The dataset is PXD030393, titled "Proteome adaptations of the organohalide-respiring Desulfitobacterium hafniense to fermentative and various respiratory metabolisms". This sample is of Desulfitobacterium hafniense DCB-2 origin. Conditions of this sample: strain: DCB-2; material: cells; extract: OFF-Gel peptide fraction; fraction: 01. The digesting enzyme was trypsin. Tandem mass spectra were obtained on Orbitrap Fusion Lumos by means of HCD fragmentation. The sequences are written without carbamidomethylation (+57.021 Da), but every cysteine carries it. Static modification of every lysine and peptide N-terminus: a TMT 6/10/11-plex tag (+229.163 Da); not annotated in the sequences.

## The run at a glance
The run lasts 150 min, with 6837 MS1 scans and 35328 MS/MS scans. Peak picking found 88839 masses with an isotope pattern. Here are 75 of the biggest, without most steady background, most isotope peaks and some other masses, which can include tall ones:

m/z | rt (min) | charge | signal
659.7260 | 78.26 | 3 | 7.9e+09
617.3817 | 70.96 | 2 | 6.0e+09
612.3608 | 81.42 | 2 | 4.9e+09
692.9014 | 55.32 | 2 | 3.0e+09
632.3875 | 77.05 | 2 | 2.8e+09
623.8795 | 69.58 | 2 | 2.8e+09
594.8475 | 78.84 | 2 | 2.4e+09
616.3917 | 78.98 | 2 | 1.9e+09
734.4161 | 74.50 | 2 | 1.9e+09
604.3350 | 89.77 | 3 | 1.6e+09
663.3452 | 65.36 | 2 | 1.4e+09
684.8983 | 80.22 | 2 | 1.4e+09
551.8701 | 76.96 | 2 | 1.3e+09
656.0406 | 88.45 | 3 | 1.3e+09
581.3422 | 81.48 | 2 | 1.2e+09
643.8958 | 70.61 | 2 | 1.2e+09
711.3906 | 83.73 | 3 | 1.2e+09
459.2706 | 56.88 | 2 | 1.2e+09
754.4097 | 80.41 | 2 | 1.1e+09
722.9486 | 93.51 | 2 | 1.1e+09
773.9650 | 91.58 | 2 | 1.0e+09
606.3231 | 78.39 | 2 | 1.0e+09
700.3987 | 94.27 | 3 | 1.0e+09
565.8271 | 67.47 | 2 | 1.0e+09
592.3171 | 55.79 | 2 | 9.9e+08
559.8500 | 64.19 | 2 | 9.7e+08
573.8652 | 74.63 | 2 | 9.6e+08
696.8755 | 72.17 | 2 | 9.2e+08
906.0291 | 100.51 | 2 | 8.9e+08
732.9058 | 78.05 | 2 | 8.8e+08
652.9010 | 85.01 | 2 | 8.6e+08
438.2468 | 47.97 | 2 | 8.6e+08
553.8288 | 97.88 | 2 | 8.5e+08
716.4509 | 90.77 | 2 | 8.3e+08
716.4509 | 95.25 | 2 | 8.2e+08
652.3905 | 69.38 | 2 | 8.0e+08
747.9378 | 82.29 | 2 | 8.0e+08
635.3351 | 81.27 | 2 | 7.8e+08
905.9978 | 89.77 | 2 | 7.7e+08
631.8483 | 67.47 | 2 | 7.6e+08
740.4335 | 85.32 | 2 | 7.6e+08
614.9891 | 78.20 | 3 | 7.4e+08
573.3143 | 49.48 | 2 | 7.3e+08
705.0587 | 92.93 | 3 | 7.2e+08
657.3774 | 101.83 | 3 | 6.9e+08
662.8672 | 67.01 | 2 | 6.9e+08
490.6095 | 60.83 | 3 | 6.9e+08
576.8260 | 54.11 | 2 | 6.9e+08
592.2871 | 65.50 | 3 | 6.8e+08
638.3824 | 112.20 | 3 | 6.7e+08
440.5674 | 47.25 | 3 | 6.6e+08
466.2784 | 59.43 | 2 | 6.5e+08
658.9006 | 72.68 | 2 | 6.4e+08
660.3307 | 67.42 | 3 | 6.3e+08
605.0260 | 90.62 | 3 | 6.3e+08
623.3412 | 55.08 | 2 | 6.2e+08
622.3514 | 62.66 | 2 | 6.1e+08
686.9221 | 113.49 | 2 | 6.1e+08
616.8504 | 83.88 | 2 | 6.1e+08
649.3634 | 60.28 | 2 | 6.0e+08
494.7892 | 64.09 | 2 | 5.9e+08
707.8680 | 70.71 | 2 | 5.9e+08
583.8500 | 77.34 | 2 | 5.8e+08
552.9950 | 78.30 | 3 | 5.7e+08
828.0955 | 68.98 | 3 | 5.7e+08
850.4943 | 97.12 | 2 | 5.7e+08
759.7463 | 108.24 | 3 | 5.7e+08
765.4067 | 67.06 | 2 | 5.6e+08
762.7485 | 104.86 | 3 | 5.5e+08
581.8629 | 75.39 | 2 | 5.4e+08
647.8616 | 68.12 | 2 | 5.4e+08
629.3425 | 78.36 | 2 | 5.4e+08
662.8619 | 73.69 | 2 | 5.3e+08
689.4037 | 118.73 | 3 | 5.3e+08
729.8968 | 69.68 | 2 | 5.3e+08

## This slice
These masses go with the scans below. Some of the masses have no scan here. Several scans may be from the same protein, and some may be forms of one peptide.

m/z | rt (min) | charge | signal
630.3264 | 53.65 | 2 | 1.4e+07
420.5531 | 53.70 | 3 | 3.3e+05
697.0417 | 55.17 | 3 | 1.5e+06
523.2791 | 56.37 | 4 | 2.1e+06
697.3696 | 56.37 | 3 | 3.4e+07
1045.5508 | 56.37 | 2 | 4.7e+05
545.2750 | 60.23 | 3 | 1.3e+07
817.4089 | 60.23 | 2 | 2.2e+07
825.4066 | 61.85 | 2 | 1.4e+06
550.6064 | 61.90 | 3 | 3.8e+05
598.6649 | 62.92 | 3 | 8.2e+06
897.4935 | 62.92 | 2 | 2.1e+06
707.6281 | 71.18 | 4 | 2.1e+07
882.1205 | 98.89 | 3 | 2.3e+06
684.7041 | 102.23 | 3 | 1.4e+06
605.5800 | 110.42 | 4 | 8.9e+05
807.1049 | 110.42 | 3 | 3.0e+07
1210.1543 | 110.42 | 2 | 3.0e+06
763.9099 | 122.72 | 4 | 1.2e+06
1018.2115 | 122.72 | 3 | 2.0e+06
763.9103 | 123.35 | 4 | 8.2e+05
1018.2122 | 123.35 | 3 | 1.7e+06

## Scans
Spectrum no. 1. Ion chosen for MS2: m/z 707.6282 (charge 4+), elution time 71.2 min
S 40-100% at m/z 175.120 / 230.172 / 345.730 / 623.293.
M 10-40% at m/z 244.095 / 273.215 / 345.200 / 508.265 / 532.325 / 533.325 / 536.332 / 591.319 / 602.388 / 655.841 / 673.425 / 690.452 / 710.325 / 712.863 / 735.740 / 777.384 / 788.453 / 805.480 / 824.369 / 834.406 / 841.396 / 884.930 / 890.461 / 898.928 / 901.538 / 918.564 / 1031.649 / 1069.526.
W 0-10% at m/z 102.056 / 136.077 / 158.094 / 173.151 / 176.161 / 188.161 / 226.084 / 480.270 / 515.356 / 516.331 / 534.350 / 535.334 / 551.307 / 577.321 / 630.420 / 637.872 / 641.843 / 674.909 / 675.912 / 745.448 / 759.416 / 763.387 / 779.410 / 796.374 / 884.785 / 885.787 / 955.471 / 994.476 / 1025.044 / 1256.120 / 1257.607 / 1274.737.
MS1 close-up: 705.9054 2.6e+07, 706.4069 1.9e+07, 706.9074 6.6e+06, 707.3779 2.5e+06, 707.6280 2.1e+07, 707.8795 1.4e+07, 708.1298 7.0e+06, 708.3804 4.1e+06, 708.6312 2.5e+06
Proposed peptide: DYDSNKENENELLDASKR
Est. probability: 99%
Interpreted peaks: 175.12: y1 | 690.45: y4 | 345.73: y4^2+ | 805.48: y5 | 918.56: y6 | 1031.65: y7 | 516.33: y7^2+ | 1274.74: y9 | 637.87: y9^2+ | 759.42: y11^2+ | 735.74: y15^3+ | 345.20: b1 | 508.27: b2 | 623.29: b3 | 710.33: b4 | 824.37: b5 | 591.32: b6^2+ | 655.84: b7^2+ | 712.86: b8^2+ | 777.38: b9^2+ | 834.41: b10^2+ | 898.93: b11^2+ | 955.47: b12^2+ | 1069.53: b14^2+ | 158.09: y1-17 | 515.36: y2-17 | 602.39: y3-17 | 673.43: y4-17 | 788.45: y5-17 | 901.54: y6-17 | 480.27: a2 | 796.37: a5 | 226.08: EN-18 internal | 244.10: EN internal | 102.06: immonium E | 136.08: immonium Y | 230.17: intact tag

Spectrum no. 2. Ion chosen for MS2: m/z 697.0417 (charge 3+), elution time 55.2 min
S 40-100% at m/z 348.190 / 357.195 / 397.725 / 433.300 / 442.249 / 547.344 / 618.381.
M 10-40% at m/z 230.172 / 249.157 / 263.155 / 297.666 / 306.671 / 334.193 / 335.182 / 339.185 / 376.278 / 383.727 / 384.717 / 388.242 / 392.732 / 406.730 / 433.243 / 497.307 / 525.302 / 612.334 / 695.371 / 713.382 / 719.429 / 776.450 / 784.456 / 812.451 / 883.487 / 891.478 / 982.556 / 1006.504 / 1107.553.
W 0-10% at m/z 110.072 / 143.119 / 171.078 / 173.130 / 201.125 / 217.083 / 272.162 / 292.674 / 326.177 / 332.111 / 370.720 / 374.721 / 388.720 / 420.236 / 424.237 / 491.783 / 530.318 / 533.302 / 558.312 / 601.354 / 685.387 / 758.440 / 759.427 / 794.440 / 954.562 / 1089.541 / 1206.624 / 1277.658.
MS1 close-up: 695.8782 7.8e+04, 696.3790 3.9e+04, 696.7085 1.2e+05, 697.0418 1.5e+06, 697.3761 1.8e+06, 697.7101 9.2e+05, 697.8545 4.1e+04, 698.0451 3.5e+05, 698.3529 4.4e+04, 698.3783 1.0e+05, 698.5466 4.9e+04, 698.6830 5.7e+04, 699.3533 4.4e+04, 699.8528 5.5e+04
Proposed peptide: TGHSTVAVTDDGTANGK
Est. probability: 99%
Interpreted peaks: 376.28: y1 | 433.30: y2 | 547.34: y3 | 618.38: y4 | 719.43: y5 | 776.45: y6 | 891.48: y7 | 1006.50: y8 | 1107.55: y9 | 1206.62: y10 | 1277.66: y11 | 388.24: b2 | 525.30: b3 | 263.16: b3^2+ | 612.33: b4 | 306.67: b4^2+ | 713.38: b5 | 357.20: b5^2+ | 812.45: b6 | 406.73: b6^2+ | 883.49: b7 | 442.25: b7^2+ | 982.56: b8 | 491.78: b8^2+ | 530.32: y3-17 | 601.35: y4-17 | 758.44: y6-18 | 759.43: y6-17 | 1089.54: y9-18 | 297.67: b4-18^2+ | 695.37: b5-18 | 348.19: b5-18^2+ | 794.44: b6-18 | 397.73: b6-18^2+ | 433.24: b7-18^2+ | 533.30: b9-18^2+ | 497.31: a3 | 685.39: a5 | 784.46: a6 | 954.56: a8 | 173.13: TV-28 internal | 201.13: TV internal | 217.08: TD internal | 272.16: TVA internal | 332.11: TDD internal | 110.07: immonium H | 230.17: intact tag

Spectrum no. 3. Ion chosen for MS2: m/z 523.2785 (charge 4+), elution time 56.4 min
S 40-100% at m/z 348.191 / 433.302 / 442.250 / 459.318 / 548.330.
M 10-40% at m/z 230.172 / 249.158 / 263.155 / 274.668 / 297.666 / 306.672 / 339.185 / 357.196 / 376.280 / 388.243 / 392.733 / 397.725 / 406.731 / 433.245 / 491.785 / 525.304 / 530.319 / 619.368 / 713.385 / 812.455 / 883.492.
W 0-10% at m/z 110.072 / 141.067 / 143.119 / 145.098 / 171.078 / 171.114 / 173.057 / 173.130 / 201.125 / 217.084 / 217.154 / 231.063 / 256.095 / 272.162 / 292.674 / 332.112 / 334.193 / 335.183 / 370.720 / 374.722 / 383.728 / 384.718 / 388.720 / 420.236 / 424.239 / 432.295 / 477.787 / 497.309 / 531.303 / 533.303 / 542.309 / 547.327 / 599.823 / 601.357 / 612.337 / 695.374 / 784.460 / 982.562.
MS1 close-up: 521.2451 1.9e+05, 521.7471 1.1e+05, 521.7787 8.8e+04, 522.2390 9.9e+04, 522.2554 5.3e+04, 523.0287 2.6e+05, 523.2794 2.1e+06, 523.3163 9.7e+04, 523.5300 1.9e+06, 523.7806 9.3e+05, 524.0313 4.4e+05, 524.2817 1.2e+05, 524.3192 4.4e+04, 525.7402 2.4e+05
Compared with scan 2, the neutral mass is about 0.98 Da heavier. Recurring here: scan 2's b6, b6^2+, b7, b7^2+, b8, b8^2+, y1 and y2. Shifted by that mass: scan 2's y3 to 548.33, y4 to 619.37.
Proposed peptide: TGHSTVAVTDDGTAN[Deamidated]GK
Est. probability: 99%
Interpreted peaks: 376.28: y1 | 433.30: y2 | 217.15: y2^2+ | 548.33: y3 | 274.67: y3^2+ | 619.37: y4 | 388.24: b2 | 525.30: b3 | 263.16: b3^2+ | 612.34: b4 | 306.67: b4^2+ | 713.39: b5 | 357.20: b5^2+ | 812.46: b6 | 406.73: b6^2+ | 883.49: b7 | 442.25: b7^2+ | 982.56: b8 | 491.79: b8^2+ | 542.31: b9^2+ | 599.82: b10^2+ | 530.32: y3-18 | 531.30: y3-17 | 601.36: y4-18 | 297.67: b4-18^2+ | 695.37: b5-18 | 348.19: b5-18^2+ | 397.73: b6-18^2+ | 433.25: b7-18^2+ | 533.30: b9-18^2+ | 497.31: a3 | 784.46: a6 | 143.12: VA-28 internal | 171.11: VA internal | 173.06: DG internal | 173.13: TV-28 internal | 201.13: TV internal | 217.08: TD internal | 231.06: DD internal | 272.16: TVA internal | 332.11: TDD internal | 110.07: immonium H | 230.17: intact tag

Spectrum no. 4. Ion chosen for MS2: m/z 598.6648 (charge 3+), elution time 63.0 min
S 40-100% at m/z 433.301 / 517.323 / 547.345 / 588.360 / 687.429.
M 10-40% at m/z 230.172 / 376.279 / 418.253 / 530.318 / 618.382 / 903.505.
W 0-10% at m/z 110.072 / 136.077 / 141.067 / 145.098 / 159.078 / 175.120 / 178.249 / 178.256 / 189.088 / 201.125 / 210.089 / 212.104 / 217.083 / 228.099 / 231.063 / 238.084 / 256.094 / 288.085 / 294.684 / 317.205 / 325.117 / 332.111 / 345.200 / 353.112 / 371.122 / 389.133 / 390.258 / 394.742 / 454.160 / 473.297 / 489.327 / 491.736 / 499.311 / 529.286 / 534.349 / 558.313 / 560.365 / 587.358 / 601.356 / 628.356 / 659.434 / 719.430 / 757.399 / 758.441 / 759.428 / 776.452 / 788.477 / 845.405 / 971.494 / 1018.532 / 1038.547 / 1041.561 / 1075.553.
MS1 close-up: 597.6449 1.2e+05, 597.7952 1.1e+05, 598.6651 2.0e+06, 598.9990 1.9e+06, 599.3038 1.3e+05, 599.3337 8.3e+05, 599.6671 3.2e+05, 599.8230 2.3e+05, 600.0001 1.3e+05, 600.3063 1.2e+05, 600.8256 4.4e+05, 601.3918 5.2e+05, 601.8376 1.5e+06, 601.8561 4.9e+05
Against scan 2, the neutral mass is about 295.13 Da lighter. The peaks in common include that scan's y1, y2, y3, y4, y5 and y6. Shifted by that mass: that scan's b4 to 317.21 (b1 here), b5 to 418.25 (b2 here), b6 to 517.32 (b3 here), b7 to 588.36 (b4 here), b8 to 687.43 (b5 here).
Proposed peptide: STVAVTDDGTANGK
Est. probability: 99%
Interpreted peaks: 376.28: y1 | 433.30: y2 | 547.35: y3 | 618.38: y4 | 719.43: y5 | 776.45: y6 | 317.21: b1 | 418.25: b2 | 517.32: b3 | 588.36: b4 | 687.43: b5 | 788.48: b6 | 903.51: b7 | 1018.53: b8 | 1075.55: b9 | 530.32: y3-17 | 601.36: y4-17 | 758.44: y6-18 | 759.43: y6-17 | 499.31: b3-18 | 390.26: a2 | 489.33: a3 | 560.37: a4 | 659.43: a5 | 141.07: GT-18 internal | 159.08: GT internal | 189.09: TD-28 internal | 201.13: TV internal | 217.08: TD internal | 231.06: DD internal | 288.09: DDG internal | 332.11: TDD internal | 389.13: TDDG internal | 230.17: intact tag

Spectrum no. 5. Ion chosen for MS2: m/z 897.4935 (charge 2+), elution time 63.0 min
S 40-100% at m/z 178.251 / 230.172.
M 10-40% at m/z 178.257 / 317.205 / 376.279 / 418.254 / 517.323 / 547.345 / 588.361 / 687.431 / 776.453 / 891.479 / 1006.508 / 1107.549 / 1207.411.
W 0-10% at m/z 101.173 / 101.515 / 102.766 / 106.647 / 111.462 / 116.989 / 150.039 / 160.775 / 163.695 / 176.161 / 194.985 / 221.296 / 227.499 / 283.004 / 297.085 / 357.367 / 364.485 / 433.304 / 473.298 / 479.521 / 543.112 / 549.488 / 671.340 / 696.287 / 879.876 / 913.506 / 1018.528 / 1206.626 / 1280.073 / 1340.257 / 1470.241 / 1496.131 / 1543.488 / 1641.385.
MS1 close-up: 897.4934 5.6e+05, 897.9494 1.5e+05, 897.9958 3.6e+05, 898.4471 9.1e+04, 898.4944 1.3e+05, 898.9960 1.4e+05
The same neutral mass as scan 4, in a different charge state and at about the same time. Recurring here: scan 4's b3, b4, b5, b8, y1, y2, y3 and y6.
Proposed peptide: STVAVTDDGTANGK
Est. probability: 99%
Interpreted peaks: 376.28: y1 | 433.30: y2 | 547.35: y3 | 776.45: y6 | 891.48: y7 | 1006.51: y8 | 1107.55: y9 | 1206.63: y10 | 317.21: b1 | 418.25: b2 | 517.32: b3 | 588.36: b4 | 687.43: b5 | 1018.53: b8 | 230.17: intact tag

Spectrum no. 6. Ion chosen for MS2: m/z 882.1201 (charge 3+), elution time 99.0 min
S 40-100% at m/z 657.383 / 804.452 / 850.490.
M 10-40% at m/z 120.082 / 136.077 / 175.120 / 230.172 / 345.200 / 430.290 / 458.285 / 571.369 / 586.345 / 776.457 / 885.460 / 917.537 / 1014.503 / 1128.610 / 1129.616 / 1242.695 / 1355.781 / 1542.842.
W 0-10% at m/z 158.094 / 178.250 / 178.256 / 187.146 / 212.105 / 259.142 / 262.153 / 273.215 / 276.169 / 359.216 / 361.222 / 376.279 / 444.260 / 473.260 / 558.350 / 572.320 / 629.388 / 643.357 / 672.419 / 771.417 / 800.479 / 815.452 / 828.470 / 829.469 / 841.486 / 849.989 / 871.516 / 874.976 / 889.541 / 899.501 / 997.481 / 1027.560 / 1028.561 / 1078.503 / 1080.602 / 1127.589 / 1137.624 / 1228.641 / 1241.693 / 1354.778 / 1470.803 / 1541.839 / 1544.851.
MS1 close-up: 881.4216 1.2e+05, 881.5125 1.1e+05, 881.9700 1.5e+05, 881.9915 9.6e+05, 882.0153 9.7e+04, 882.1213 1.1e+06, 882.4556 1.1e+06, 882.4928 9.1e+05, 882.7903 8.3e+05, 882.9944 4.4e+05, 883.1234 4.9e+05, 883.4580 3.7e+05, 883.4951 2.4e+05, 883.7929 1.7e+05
Proposed peptide: EGGIAFIYGSQTIENQAQM[Oxidation]VSR
Est. probability: 99%
Interpreted peaks: 175.12: y1 | 262.15: y2 | 361.22: y3 | 1078.50: y9 | 359.22: b1 | 473.26: b3 | 586.35: b4 | 657.38: b5 | 804.45: b6 | 917.54: b7 | 1080.60: b8 | 1137.62: b9 | 158.09: y1-17 | 444.26: y4-64 | 572.32: y5-64 | 643.36: y6-64 | 771.42: y7-64 | 885.46: y8-64 | 1014.50: y9-64 | 1127.59: y10-64 | 1228.64: y11-64 | 558.35: a4 | 629.39: a5 | 776.46: a6 | 889.54: a7 | 120.08: immonium F | 136.08: immonium Y | 230.17: intact tag
Likely interfering peptide: DILTQAGAEVLM[Oxidation]TR (2+), giving 276.17: y2 | 458.29: b2 | 571.37: b3 | 672.42: b4 | 800.48: b5 | 871.52: b6

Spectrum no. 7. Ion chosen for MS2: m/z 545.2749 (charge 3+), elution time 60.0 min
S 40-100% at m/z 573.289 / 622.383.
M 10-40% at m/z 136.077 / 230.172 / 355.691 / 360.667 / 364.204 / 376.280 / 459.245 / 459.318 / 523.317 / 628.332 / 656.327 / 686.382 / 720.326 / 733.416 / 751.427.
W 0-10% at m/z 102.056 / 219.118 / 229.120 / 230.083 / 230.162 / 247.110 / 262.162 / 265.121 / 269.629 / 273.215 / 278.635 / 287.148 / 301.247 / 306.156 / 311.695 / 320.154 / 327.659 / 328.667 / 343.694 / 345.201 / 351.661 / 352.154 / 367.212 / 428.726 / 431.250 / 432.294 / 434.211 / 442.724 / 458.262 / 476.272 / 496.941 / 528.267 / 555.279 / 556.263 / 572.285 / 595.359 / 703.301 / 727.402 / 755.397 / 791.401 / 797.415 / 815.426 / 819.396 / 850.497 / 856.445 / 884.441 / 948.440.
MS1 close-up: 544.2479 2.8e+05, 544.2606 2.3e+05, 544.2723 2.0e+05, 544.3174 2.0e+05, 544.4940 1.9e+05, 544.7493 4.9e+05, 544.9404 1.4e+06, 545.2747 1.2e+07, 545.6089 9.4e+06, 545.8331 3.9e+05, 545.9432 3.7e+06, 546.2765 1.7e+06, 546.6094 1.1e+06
Proposed peptide: DNNM[Oxidation]VEYM[Oxidation]K
Est. probability: 99%
Interpreted peaks: 376.28: y1 | 523.32: y2 | 262.16: y2^2+ | 686.38: y3 | 343.69: y3^2+ | 815.43: y4 | 345.20: b1 | 459.25: b2 | 573.29: b3 | 720.33: b4 | 819.40: b5 | 948.44: b6 | 459.32: y2-64 | 230.16: y2-64^2+ | 622.38: y3-64 | 311.70: y3-64^2+ | 751.43: y4-64 | 797.42: y4-18 | 850.50: y5-64 | 555.28: b3-18 | 556.26: b3-17 | 656.33: b4-64 | 703.30: b4-17 | 755.40: b5-64 | 884.44: b6-64 | 431.25: a2 | 791.40: a5 | 229.12: VE internal | 102.06: immonium E | 136.08: immonium Y | 230.17: intact tag

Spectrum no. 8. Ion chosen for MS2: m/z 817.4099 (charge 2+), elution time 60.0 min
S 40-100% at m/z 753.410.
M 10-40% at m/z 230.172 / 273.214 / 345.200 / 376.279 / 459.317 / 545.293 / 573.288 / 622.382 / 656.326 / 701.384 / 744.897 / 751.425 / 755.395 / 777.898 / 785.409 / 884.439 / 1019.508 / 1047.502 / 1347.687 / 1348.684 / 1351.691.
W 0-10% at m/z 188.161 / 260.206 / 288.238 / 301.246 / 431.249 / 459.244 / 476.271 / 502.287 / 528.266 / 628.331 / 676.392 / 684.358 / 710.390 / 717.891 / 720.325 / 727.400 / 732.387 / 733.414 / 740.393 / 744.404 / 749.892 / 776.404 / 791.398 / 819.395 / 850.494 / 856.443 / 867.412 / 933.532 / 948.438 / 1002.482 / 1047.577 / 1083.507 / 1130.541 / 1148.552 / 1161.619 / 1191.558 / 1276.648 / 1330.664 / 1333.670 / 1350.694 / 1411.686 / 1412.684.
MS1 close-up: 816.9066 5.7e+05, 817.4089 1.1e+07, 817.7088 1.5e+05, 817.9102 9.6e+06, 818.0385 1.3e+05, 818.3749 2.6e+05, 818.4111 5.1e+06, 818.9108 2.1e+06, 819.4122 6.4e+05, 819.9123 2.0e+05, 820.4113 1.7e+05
Same neutral mass as scan 7, at another charge and at about the same time. Shared peaks include scan 7's b1, b2, b3, b4, b5, b6 and y1.
Proposed peptide: DNNM[Oxidation]VEYM[Oxidation]K
Est. probability: 90%
Interpreted peaks: 376.28: y1 | 345.20: b1 | 459.24: b2 | 573.29: b3 | 720.33: b4 | 819.40: b5 | 948.44: b6 | 459.32: y2-64 | 622.38: y3-64 | 751.43: y4-64 | 850.49: y5-64 | 656.33: b4-64 | 755.40: b5-64 | 884.44: b6-64 | 1047.50: b7-64 | 431.25: a2 | 545.29: a3 | 791.40: a5 | 785.41: precursor-64^2+ | 230.17: intact tag

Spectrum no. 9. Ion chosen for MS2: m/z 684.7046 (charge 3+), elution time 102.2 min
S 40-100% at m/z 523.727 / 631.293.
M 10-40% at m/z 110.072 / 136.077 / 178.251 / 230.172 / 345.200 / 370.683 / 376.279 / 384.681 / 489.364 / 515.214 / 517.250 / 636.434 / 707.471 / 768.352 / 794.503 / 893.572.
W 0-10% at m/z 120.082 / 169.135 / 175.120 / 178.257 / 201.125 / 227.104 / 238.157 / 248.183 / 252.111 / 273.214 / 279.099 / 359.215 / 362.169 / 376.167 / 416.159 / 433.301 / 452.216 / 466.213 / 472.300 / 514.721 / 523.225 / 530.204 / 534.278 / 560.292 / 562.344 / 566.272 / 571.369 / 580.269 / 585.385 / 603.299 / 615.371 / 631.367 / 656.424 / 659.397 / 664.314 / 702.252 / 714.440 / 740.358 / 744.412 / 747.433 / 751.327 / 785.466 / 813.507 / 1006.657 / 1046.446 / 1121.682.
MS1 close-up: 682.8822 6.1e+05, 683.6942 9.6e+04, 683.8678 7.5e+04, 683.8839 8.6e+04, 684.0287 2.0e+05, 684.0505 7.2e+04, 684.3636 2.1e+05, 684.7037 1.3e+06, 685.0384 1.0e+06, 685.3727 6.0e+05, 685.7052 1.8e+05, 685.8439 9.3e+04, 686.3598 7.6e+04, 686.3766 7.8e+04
Proposed peptide: N[Deamidated]GDNHYDIVSAFIK
Est. probability: 99%
Interpreted peaks: 376.28: y1 | 489.36: y2 | 636.43: y3 | 707.47: y4 | 794.50: y5 | 893.57: y6 | 1006.66: y7 | 1121.68: y8 | 345.20: b1 | 517.25: b3 | 631.29: b4 | 768.35: b5 | 384.68: b5^2+ | 466.21: b6^2+ | 1046.45: b7 | 523.73: b7^2+ | 580.27: b8^2+ | 751.33: b5-17 | 376.17: b5-17^2+ | 514.72: b7-18^2+ | 515.21: b7-17^2+ | 664.31: b10-18^2+ | 603.30: a4 | 740.36: a5 | 252.11: NH internal | 279.10: YD internal | 416.16: HYD internal | 530.20: DNHY internal | 110.07: immonium H | 120.08: immonium F | 136.08: immonium Y | 230.17: intact tag

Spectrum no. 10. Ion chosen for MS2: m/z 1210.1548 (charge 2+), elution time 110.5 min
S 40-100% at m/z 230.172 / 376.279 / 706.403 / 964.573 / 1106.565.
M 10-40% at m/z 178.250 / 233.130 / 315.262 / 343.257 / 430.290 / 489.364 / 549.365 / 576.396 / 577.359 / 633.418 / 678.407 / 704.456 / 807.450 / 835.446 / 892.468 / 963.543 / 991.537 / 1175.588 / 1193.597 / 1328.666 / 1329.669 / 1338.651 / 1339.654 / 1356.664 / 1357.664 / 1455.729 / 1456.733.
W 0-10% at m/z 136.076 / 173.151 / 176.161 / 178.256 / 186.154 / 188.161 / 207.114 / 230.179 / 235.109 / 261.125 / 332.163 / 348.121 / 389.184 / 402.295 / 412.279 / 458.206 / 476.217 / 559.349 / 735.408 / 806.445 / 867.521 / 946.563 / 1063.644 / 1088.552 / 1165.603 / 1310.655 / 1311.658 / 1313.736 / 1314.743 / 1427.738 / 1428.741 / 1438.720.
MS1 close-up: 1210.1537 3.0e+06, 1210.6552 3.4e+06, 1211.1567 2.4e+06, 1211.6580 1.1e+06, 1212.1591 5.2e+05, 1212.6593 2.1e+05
Proposed peptide: LSFEEGVDSYVPYAGSLK
Est. probability: 99%
Interpreted peaks: 376.28: y1 | 489.36: y2 | 576.40: y3 | 633.42: y4 | 704.46: y5 | 867.52: y6 | 964.57: y7 | 1063.64: y8 | 1313.74: y10 | 343.26: b1 | 430.29: b2 | 577.36: b3 | 706.40: b4 | 835.45: b5 | 892.47: b6 | 991.54: b7 | 1106.57: b8 | 1193.60: b9 | 1356.66: b10 | 1455.73: b11 | 946.56: y7-18 | 412.28: b2-18 | 559.35: b3-18 | 1088.55: b8-18 | 1175.59: b9-18 | 1338.65: b10-18 | 315.26: a1 | 402.30: a2 | 549.37: a3 | 678.41: a4 | 807.45: a5 | 963.54: a7 | 1165.60: a9 | 1328.67: a10 | 1427.74: a11 | 207.11: SF-28 internal | 233.13: PY-28 internal | 235.11: SF internal | 261.13: PY internal | 332.16: PYA internal | 389.18: PYAG internal | 476.22: PYAGS internal | 136.08: immonium Y | 230.17: intact tag | 1314.74: y10 isotope | 1329.67: a10 isotope | 1339.65: b10-18 isotope | 1357.66: b10 isotope | 1456.73: b11 isotope

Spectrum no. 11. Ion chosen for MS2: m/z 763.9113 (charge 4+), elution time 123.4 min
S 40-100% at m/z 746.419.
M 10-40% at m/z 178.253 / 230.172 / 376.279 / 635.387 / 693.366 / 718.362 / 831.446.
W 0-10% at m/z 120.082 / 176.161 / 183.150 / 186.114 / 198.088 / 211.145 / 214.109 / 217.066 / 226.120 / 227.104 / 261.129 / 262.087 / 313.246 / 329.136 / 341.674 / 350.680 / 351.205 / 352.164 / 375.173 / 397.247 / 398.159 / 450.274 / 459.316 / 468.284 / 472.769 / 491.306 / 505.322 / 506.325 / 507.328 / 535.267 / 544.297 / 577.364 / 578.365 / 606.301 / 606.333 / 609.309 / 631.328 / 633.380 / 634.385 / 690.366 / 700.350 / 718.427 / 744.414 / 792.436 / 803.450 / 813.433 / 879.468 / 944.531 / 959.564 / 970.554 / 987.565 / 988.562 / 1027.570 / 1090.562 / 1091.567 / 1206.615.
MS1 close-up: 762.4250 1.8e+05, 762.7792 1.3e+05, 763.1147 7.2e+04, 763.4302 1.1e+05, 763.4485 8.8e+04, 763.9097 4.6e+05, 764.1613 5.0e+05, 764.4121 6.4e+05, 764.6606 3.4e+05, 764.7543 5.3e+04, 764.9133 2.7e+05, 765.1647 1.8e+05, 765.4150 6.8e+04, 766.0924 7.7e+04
Proposed peptide: GEQSSIIM[Oxidation]NIPLVSAIM[Oxidation]QSVSDDK
Est. probability: 99%
Interpreted peaks: 376.28: y1 | 491.31: y2 | 606.33: y3 | 693.37: y4 | 792.44: y5 | 879.47: y6 | 544.30: b3 | 631.33: b4 | 718.36: b5 | 831.45: b6 | 944.53: b7 | 1091.57: b8 | 1090.56: y8-64 | 700.35: b5-18 | 813.43: b6-18 | 1027.57: b8-64 | 690.37: a5 | 803.45: a6 | 375.17: IM[Oxidation]N internal | 397.25: PLVS internal | 468.28: PLVSA internal | 230.17: intact tag

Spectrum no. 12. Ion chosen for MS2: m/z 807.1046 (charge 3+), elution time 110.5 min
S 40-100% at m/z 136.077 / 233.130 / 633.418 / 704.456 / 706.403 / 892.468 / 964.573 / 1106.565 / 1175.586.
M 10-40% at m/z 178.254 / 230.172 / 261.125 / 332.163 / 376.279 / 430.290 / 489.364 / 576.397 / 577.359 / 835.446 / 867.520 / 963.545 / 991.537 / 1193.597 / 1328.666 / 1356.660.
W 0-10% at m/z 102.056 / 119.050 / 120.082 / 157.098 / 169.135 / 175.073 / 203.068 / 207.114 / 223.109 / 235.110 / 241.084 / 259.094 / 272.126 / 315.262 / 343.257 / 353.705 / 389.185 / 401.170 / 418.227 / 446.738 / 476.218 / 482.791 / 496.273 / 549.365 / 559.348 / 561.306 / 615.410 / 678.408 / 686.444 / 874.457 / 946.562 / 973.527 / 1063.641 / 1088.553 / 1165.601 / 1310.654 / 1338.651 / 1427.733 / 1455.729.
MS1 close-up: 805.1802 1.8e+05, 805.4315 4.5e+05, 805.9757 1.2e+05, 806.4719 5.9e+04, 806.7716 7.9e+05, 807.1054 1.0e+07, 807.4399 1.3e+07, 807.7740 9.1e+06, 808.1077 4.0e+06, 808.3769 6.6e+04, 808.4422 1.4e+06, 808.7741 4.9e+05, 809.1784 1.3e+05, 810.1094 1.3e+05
The same neutral mass as scan 10, in a different charge state and at about the same time. Recurring here: scan 10's y1, y2, y3, y4, y5, y6, y7 and y8.
Proposed peptide: LSFEEGVDSYVPYAGSLK
Est. probability: 99%
Interpreted peaks: 376.28: y1 | 489.36: y2 | 576.40: y3 | 633.42: y4 | 704.46: y5 | 867.52: y6 | 964.57: y7 | 482.79: y7^2+ | 1063.64: y8 | 343.26: b1 | 430.29: b2 | 577.36: b3 | 706.40: b4 | 835.45: b5 | 892.47: b6 | 991.54: b7 | 1106.57: b8 | 1193.60: b9 | 1356.66: b10 | 1455.73: b11 | 615.41: y4-18 | 686.44: y5-18 | 946.56: y7-18 | 559.35: b3-18 | 874.46: b6-18 | 973.53: b7-18 | 1088.55: b8-18 | 1175.59: b9-18 | 1338.65: b10-18 | 315.26: a1 | 549.37: a3 | 678.41: a4 | 963.55: a7 | 1165.60: a9 | 1328.67: a10 | 1427.73: a11 | 157.10: GV internal | 175.07: DS-28 internal | 203.07: DS internal | 207.11: SF-28 internal | 233.13: PY-28 internal | 235.11: SF internal | 241.08: EE-18 internal | 259.09: EE internal | 261.13: PY internal | 272.13: GVD internal | 332.16: PYA internal | 389.19: PYAG internal | 401.17: EGVD internal | 476.22: PYAGS internal | 102.06: immonium E | 120.08: immonium F | 136.08: immonium Y | 230.17: intact tag

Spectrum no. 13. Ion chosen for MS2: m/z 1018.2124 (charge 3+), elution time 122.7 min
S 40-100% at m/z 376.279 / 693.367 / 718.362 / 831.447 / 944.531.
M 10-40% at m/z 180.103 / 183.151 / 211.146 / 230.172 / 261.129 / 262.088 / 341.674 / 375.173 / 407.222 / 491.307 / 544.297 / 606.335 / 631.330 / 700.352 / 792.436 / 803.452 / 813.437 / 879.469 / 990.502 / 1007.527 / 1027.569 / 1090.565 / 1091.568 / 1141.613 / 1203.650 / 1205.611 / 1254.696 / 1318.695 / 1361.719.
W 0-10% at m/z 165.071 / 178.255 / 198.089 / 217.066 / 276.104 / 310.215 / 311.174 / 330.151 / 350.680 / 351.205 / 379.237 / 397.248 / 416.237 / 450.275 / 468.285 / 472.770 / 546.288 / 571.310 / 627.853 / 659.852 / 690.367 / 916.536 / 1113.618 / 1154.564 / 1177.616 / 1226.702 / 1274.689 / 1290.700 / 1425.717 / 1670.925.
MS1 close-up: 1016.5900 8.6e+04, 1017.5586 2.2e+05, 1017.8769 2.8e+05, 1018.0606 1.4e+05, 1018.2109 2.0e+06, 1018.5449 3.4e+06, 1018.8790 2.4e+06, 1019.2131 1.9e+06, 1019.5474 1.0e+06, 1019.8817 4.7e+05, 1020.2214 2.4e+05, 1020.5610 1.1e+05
Same neutral mass as scan 11, at another charge. The peaks in common include scan 11's b7, b8, y1, y2, y3, y4, y5 and y6.
Proposed peptide: GEQSSIIM[Oxidation]NIPLVSAIM[Oxidation]QSVSDDK
Est. probability: 99%
Interpreted peaks: 376.28: y1 | 491.31: y2 | 606.34: y3 | 693.37: y4 | 792.44: y5 | 879.47: y6 | 1007.53: y7 | 1154.56: y8 | 1425.72: y11 | 416.24: b2 | 544.30: b3 | 631.33: b4 | 718.36: b5 | 831.45: b6 | 944.53: b7 | 1091.57: b8 | 1205.61: b9 | 1318.70: b10 | 990.50: y7-17 | 1090.57: y8-64 | 1203.65: y9-64 | 1274.69: y10-64 | 1361.72: y11-64 | 1670.93: y14-64 | 700.35: b5-18 | 813.44: b6-18 | 1027.57: b8-64 | 1141.61: b9-64 | 1254.70: b10-64 | 690.37: a5 | 803.45: a6 | 916.54: a7 | 1177.62: a9 | 1290.70: a10 | 183.15: IP-28 internal | 211.15: IP internal | 261.13: IM[Oxidation] internal | 262.09: M[Oxidation]N internal | 276.10: M[Oxidation]Q internal | 310.22: PLV internal | 375.17: IM[Oxidation]N internal | 397.25: PLVS internal | 468.29: PLVSA internal | 230.17: intact tag

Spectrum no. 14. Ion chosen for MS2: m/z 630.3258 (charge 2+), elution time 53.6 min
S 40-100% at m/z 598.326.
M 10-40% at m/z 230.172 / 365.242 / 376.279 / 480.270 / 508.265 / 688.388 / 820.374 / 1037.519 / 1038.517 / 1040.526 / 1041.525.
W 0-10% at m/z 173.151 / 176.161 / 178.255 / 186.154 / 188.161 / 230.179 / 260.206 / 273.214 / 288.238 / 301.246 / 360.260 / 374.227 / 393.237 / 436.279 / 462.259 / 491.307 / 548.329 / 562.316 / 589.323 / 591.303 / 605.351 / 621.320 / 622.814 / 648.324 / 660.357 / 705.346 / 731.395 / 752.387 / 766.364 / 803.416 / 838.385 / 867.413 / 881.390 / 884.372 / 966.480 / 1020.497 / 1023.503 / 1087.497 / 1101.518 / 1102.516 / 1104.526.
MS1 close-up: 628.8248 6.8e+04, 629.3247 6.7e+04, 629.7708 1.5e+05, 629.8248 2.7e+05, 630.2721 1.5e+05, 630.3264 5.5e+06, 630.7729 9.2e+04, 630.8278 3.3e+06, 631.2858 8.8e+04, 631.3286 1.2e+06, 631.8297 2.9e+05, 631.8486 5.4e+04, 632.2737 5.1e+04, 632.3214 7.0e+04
Proposed peptide: YDM[Oxidation]GGDK
Est. probability: 99%
Interpreted peaks: 376.28: y1 | 491.31: y2 | 548.33: y3 | 605.35: y4 | 752.39: y5 | 867.41: y6 | 393.24: b1 | 508.27: b2 | 884.37: b6 | 688.39: y5-64 | 803.42: y6-64 | 591.30: b3-64 | 648.32: b4-64 | 705.35: b5-64 | 820.37: b6-64 | 365.24: a1 | 480.27: a2 | 598.33: precursor-64^2+ | 621.32: precursor-18^2+ | 230.17: intact tag

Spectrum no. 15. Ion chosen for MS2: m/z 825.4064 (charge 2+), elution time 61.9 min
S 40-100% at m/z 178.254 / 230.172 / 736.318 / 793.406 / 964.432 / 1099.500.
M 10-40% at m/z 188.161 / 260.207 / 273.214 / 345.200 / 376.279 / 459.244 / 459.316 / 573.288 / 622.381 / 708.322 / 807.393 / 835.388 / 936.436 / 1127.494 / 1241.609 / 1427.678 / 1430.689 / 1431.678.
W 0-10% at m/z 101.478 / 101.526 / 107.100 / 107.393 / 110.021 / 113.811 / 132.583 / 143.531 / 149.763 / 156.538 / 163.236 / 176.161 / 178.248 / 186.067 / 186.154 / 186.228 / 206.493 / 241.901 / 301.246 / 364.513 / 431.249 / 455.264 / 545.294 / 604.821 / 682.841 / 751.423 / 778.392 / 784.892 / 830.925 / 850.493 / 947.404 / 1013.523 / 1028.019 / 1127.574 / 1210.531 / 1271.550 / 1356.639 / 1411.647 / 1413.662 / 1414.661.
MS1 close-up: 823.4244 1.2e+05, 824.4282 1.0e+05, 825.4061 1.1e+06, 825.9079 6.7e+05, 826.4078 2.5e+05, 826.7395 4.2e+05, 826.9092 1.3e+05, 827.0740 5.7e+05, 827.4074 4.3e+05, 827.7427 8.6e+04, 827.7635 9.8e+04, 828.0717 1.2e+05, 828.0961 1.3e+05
Relative to scan 8, the neutral mass is about 15.99 Da heavier. Recurring here: scan 8's b1, b2, b3 and y1. Shifted by that mass: that scan's b4 to 736.32, b5 to 835.39, b6 to 964.43.
Proposed peptide: DNNM[Dioxidation]VEYM[Oxidation]K
Est. probability: 90%
Interpreted peaks: 376.28: y1 | 345.20: b1 | 459.24: b2 | 573.29: b3 | 736.32: b4 | 835.39: b5 | 964.43: b6 | 1127.49: b7 | 459.32: y2-64 | 622.38: y3-64 | 751.42: y4-64 | 850.49: y5-64 | 1013.52: y6-64 | 1127.57: y7-64 | 1241.61: y8-64 | 947.40: b6-17 | 1210.53: b8-64 | 431.25: a2 | 545.29: a3 | 708.32: a4 | 807.39: a5 | 936.44: a6 | 1099.50: a7 | 793.41: precursor-64^2+ | 230.17: intact tag

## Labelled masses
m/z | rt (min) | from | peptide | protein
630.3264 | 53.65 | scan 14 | YDM[Oxidation]GGDK | IMP dehydrogenase (B8G1I1)
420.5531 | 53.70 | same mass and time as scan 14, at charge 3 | YDM[Oxidation]GGDK | IMP dehydrogenase (B8G1I1)
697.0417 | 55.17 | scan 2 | TGHSTVAVTDDGTANGK | IMP dehydrogenase (B8G1I1)
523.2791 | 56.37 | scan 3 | TGHSTVAVTDDGTAN[Deamidated]GK | IMP dehydrogenase (B8G1I1)
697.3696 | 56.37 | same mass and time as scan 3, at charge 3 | TGHSTVAVTDDGTAN[Deamidated]GK | IMP dehydrogenase (B8G1I1)
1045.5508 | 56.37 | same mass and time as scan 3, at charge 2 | TGHSTVAVTDDGTAN[Deamidated]GK | IMP dehydrogenase (B8G1I1)
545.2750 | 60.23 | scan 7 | DNNM[Oxidation]VEYM[Oxidation]K | IMP dehydrogenase (B8G1I1)
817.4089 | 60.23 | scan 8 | DNNM[Oxidation]VEYM[Oxidation]K | IMP dehydrogenase (B8G1I1)
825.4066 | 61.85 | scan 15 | DNNM[Dioxidation]VEYM[Oxidation]K | IMP dehydrogenase (B8G1I1)
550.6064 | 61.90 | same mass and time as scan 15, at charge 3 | DNNM[Dioxidation]VEYM[Oxidation]K | IMP dehydrogenase (B8G1I1)
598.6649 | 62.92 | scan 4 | STVAVTDDGTANGK | IMP dehydrogenase (B8G1I1)
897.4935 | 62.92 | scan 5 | STVAVTDDGTANGK | IMP dehydrogenase (B8G1I1)
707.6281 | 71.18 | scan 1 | DYDSNKENENELLDASKR | IMP dehydrogenase (B8G1I1)
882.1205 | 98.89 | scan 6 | EGGIAFIYGSQTIENQAQM[Oxidation]VSR | IMP dehydrogenase (B8G1I1)
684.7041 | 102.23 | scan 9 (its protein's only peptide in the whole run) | N[Deamidated]GDNHYDIVSAFIK | Replication-associated recombination protein A (B8FQR3) (rests on one peptide)
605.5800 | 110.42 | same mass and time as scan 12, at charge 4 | LSFEEGVDSYVPYAGSLK | IMP dehydrogenase (B8G1I1)
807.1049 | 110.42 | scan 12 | LSFEEGVDSYVPYAGSLK | IMP dehydrogenase (B8G1I1)
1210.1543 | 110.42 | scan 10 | LSFEEGVDSYVPYAGSLK | IMP dehydrogenase (B8G1I1)
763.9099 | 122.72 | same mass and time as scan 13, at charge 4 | GEQSSIIM[Oxidation]NIPLVSAIM[Oxidation]QSVSDDK | IMP dehydrogenase (B8G1I1)
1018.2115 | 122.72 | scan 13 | GEQSSIIM[Oxidation]NIPLVSAIM[Oxidation]QSVSDDK | IMP dehydrogenase (B8G1I1)
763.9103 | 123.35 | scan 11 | GEQSSIIM[Oxidation]NIPLVSAIM[Oxidation]QSVSDDK | IMP dehydrogenase (B8G1I1)
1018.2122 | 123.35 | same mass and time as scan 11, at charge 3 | GEQSSIIM[Oxidation]NIPLVSAIM[Oxidation]QSVSDDK | IMP dehydrogenase (B8G1I1)

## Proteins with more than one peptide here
- Scans 1, 2, 3, 4, 5, 6, 7, 8, 10, 11, 12, 13, 14 and 15: 8 peptides of IMP dehydrogenase (Dhaf_3214, B8G1I1). These scans cover residues 43-66, 74-95, 126-142, 214-231, 419-425, 427-444 and 495-503 of its 503 residues.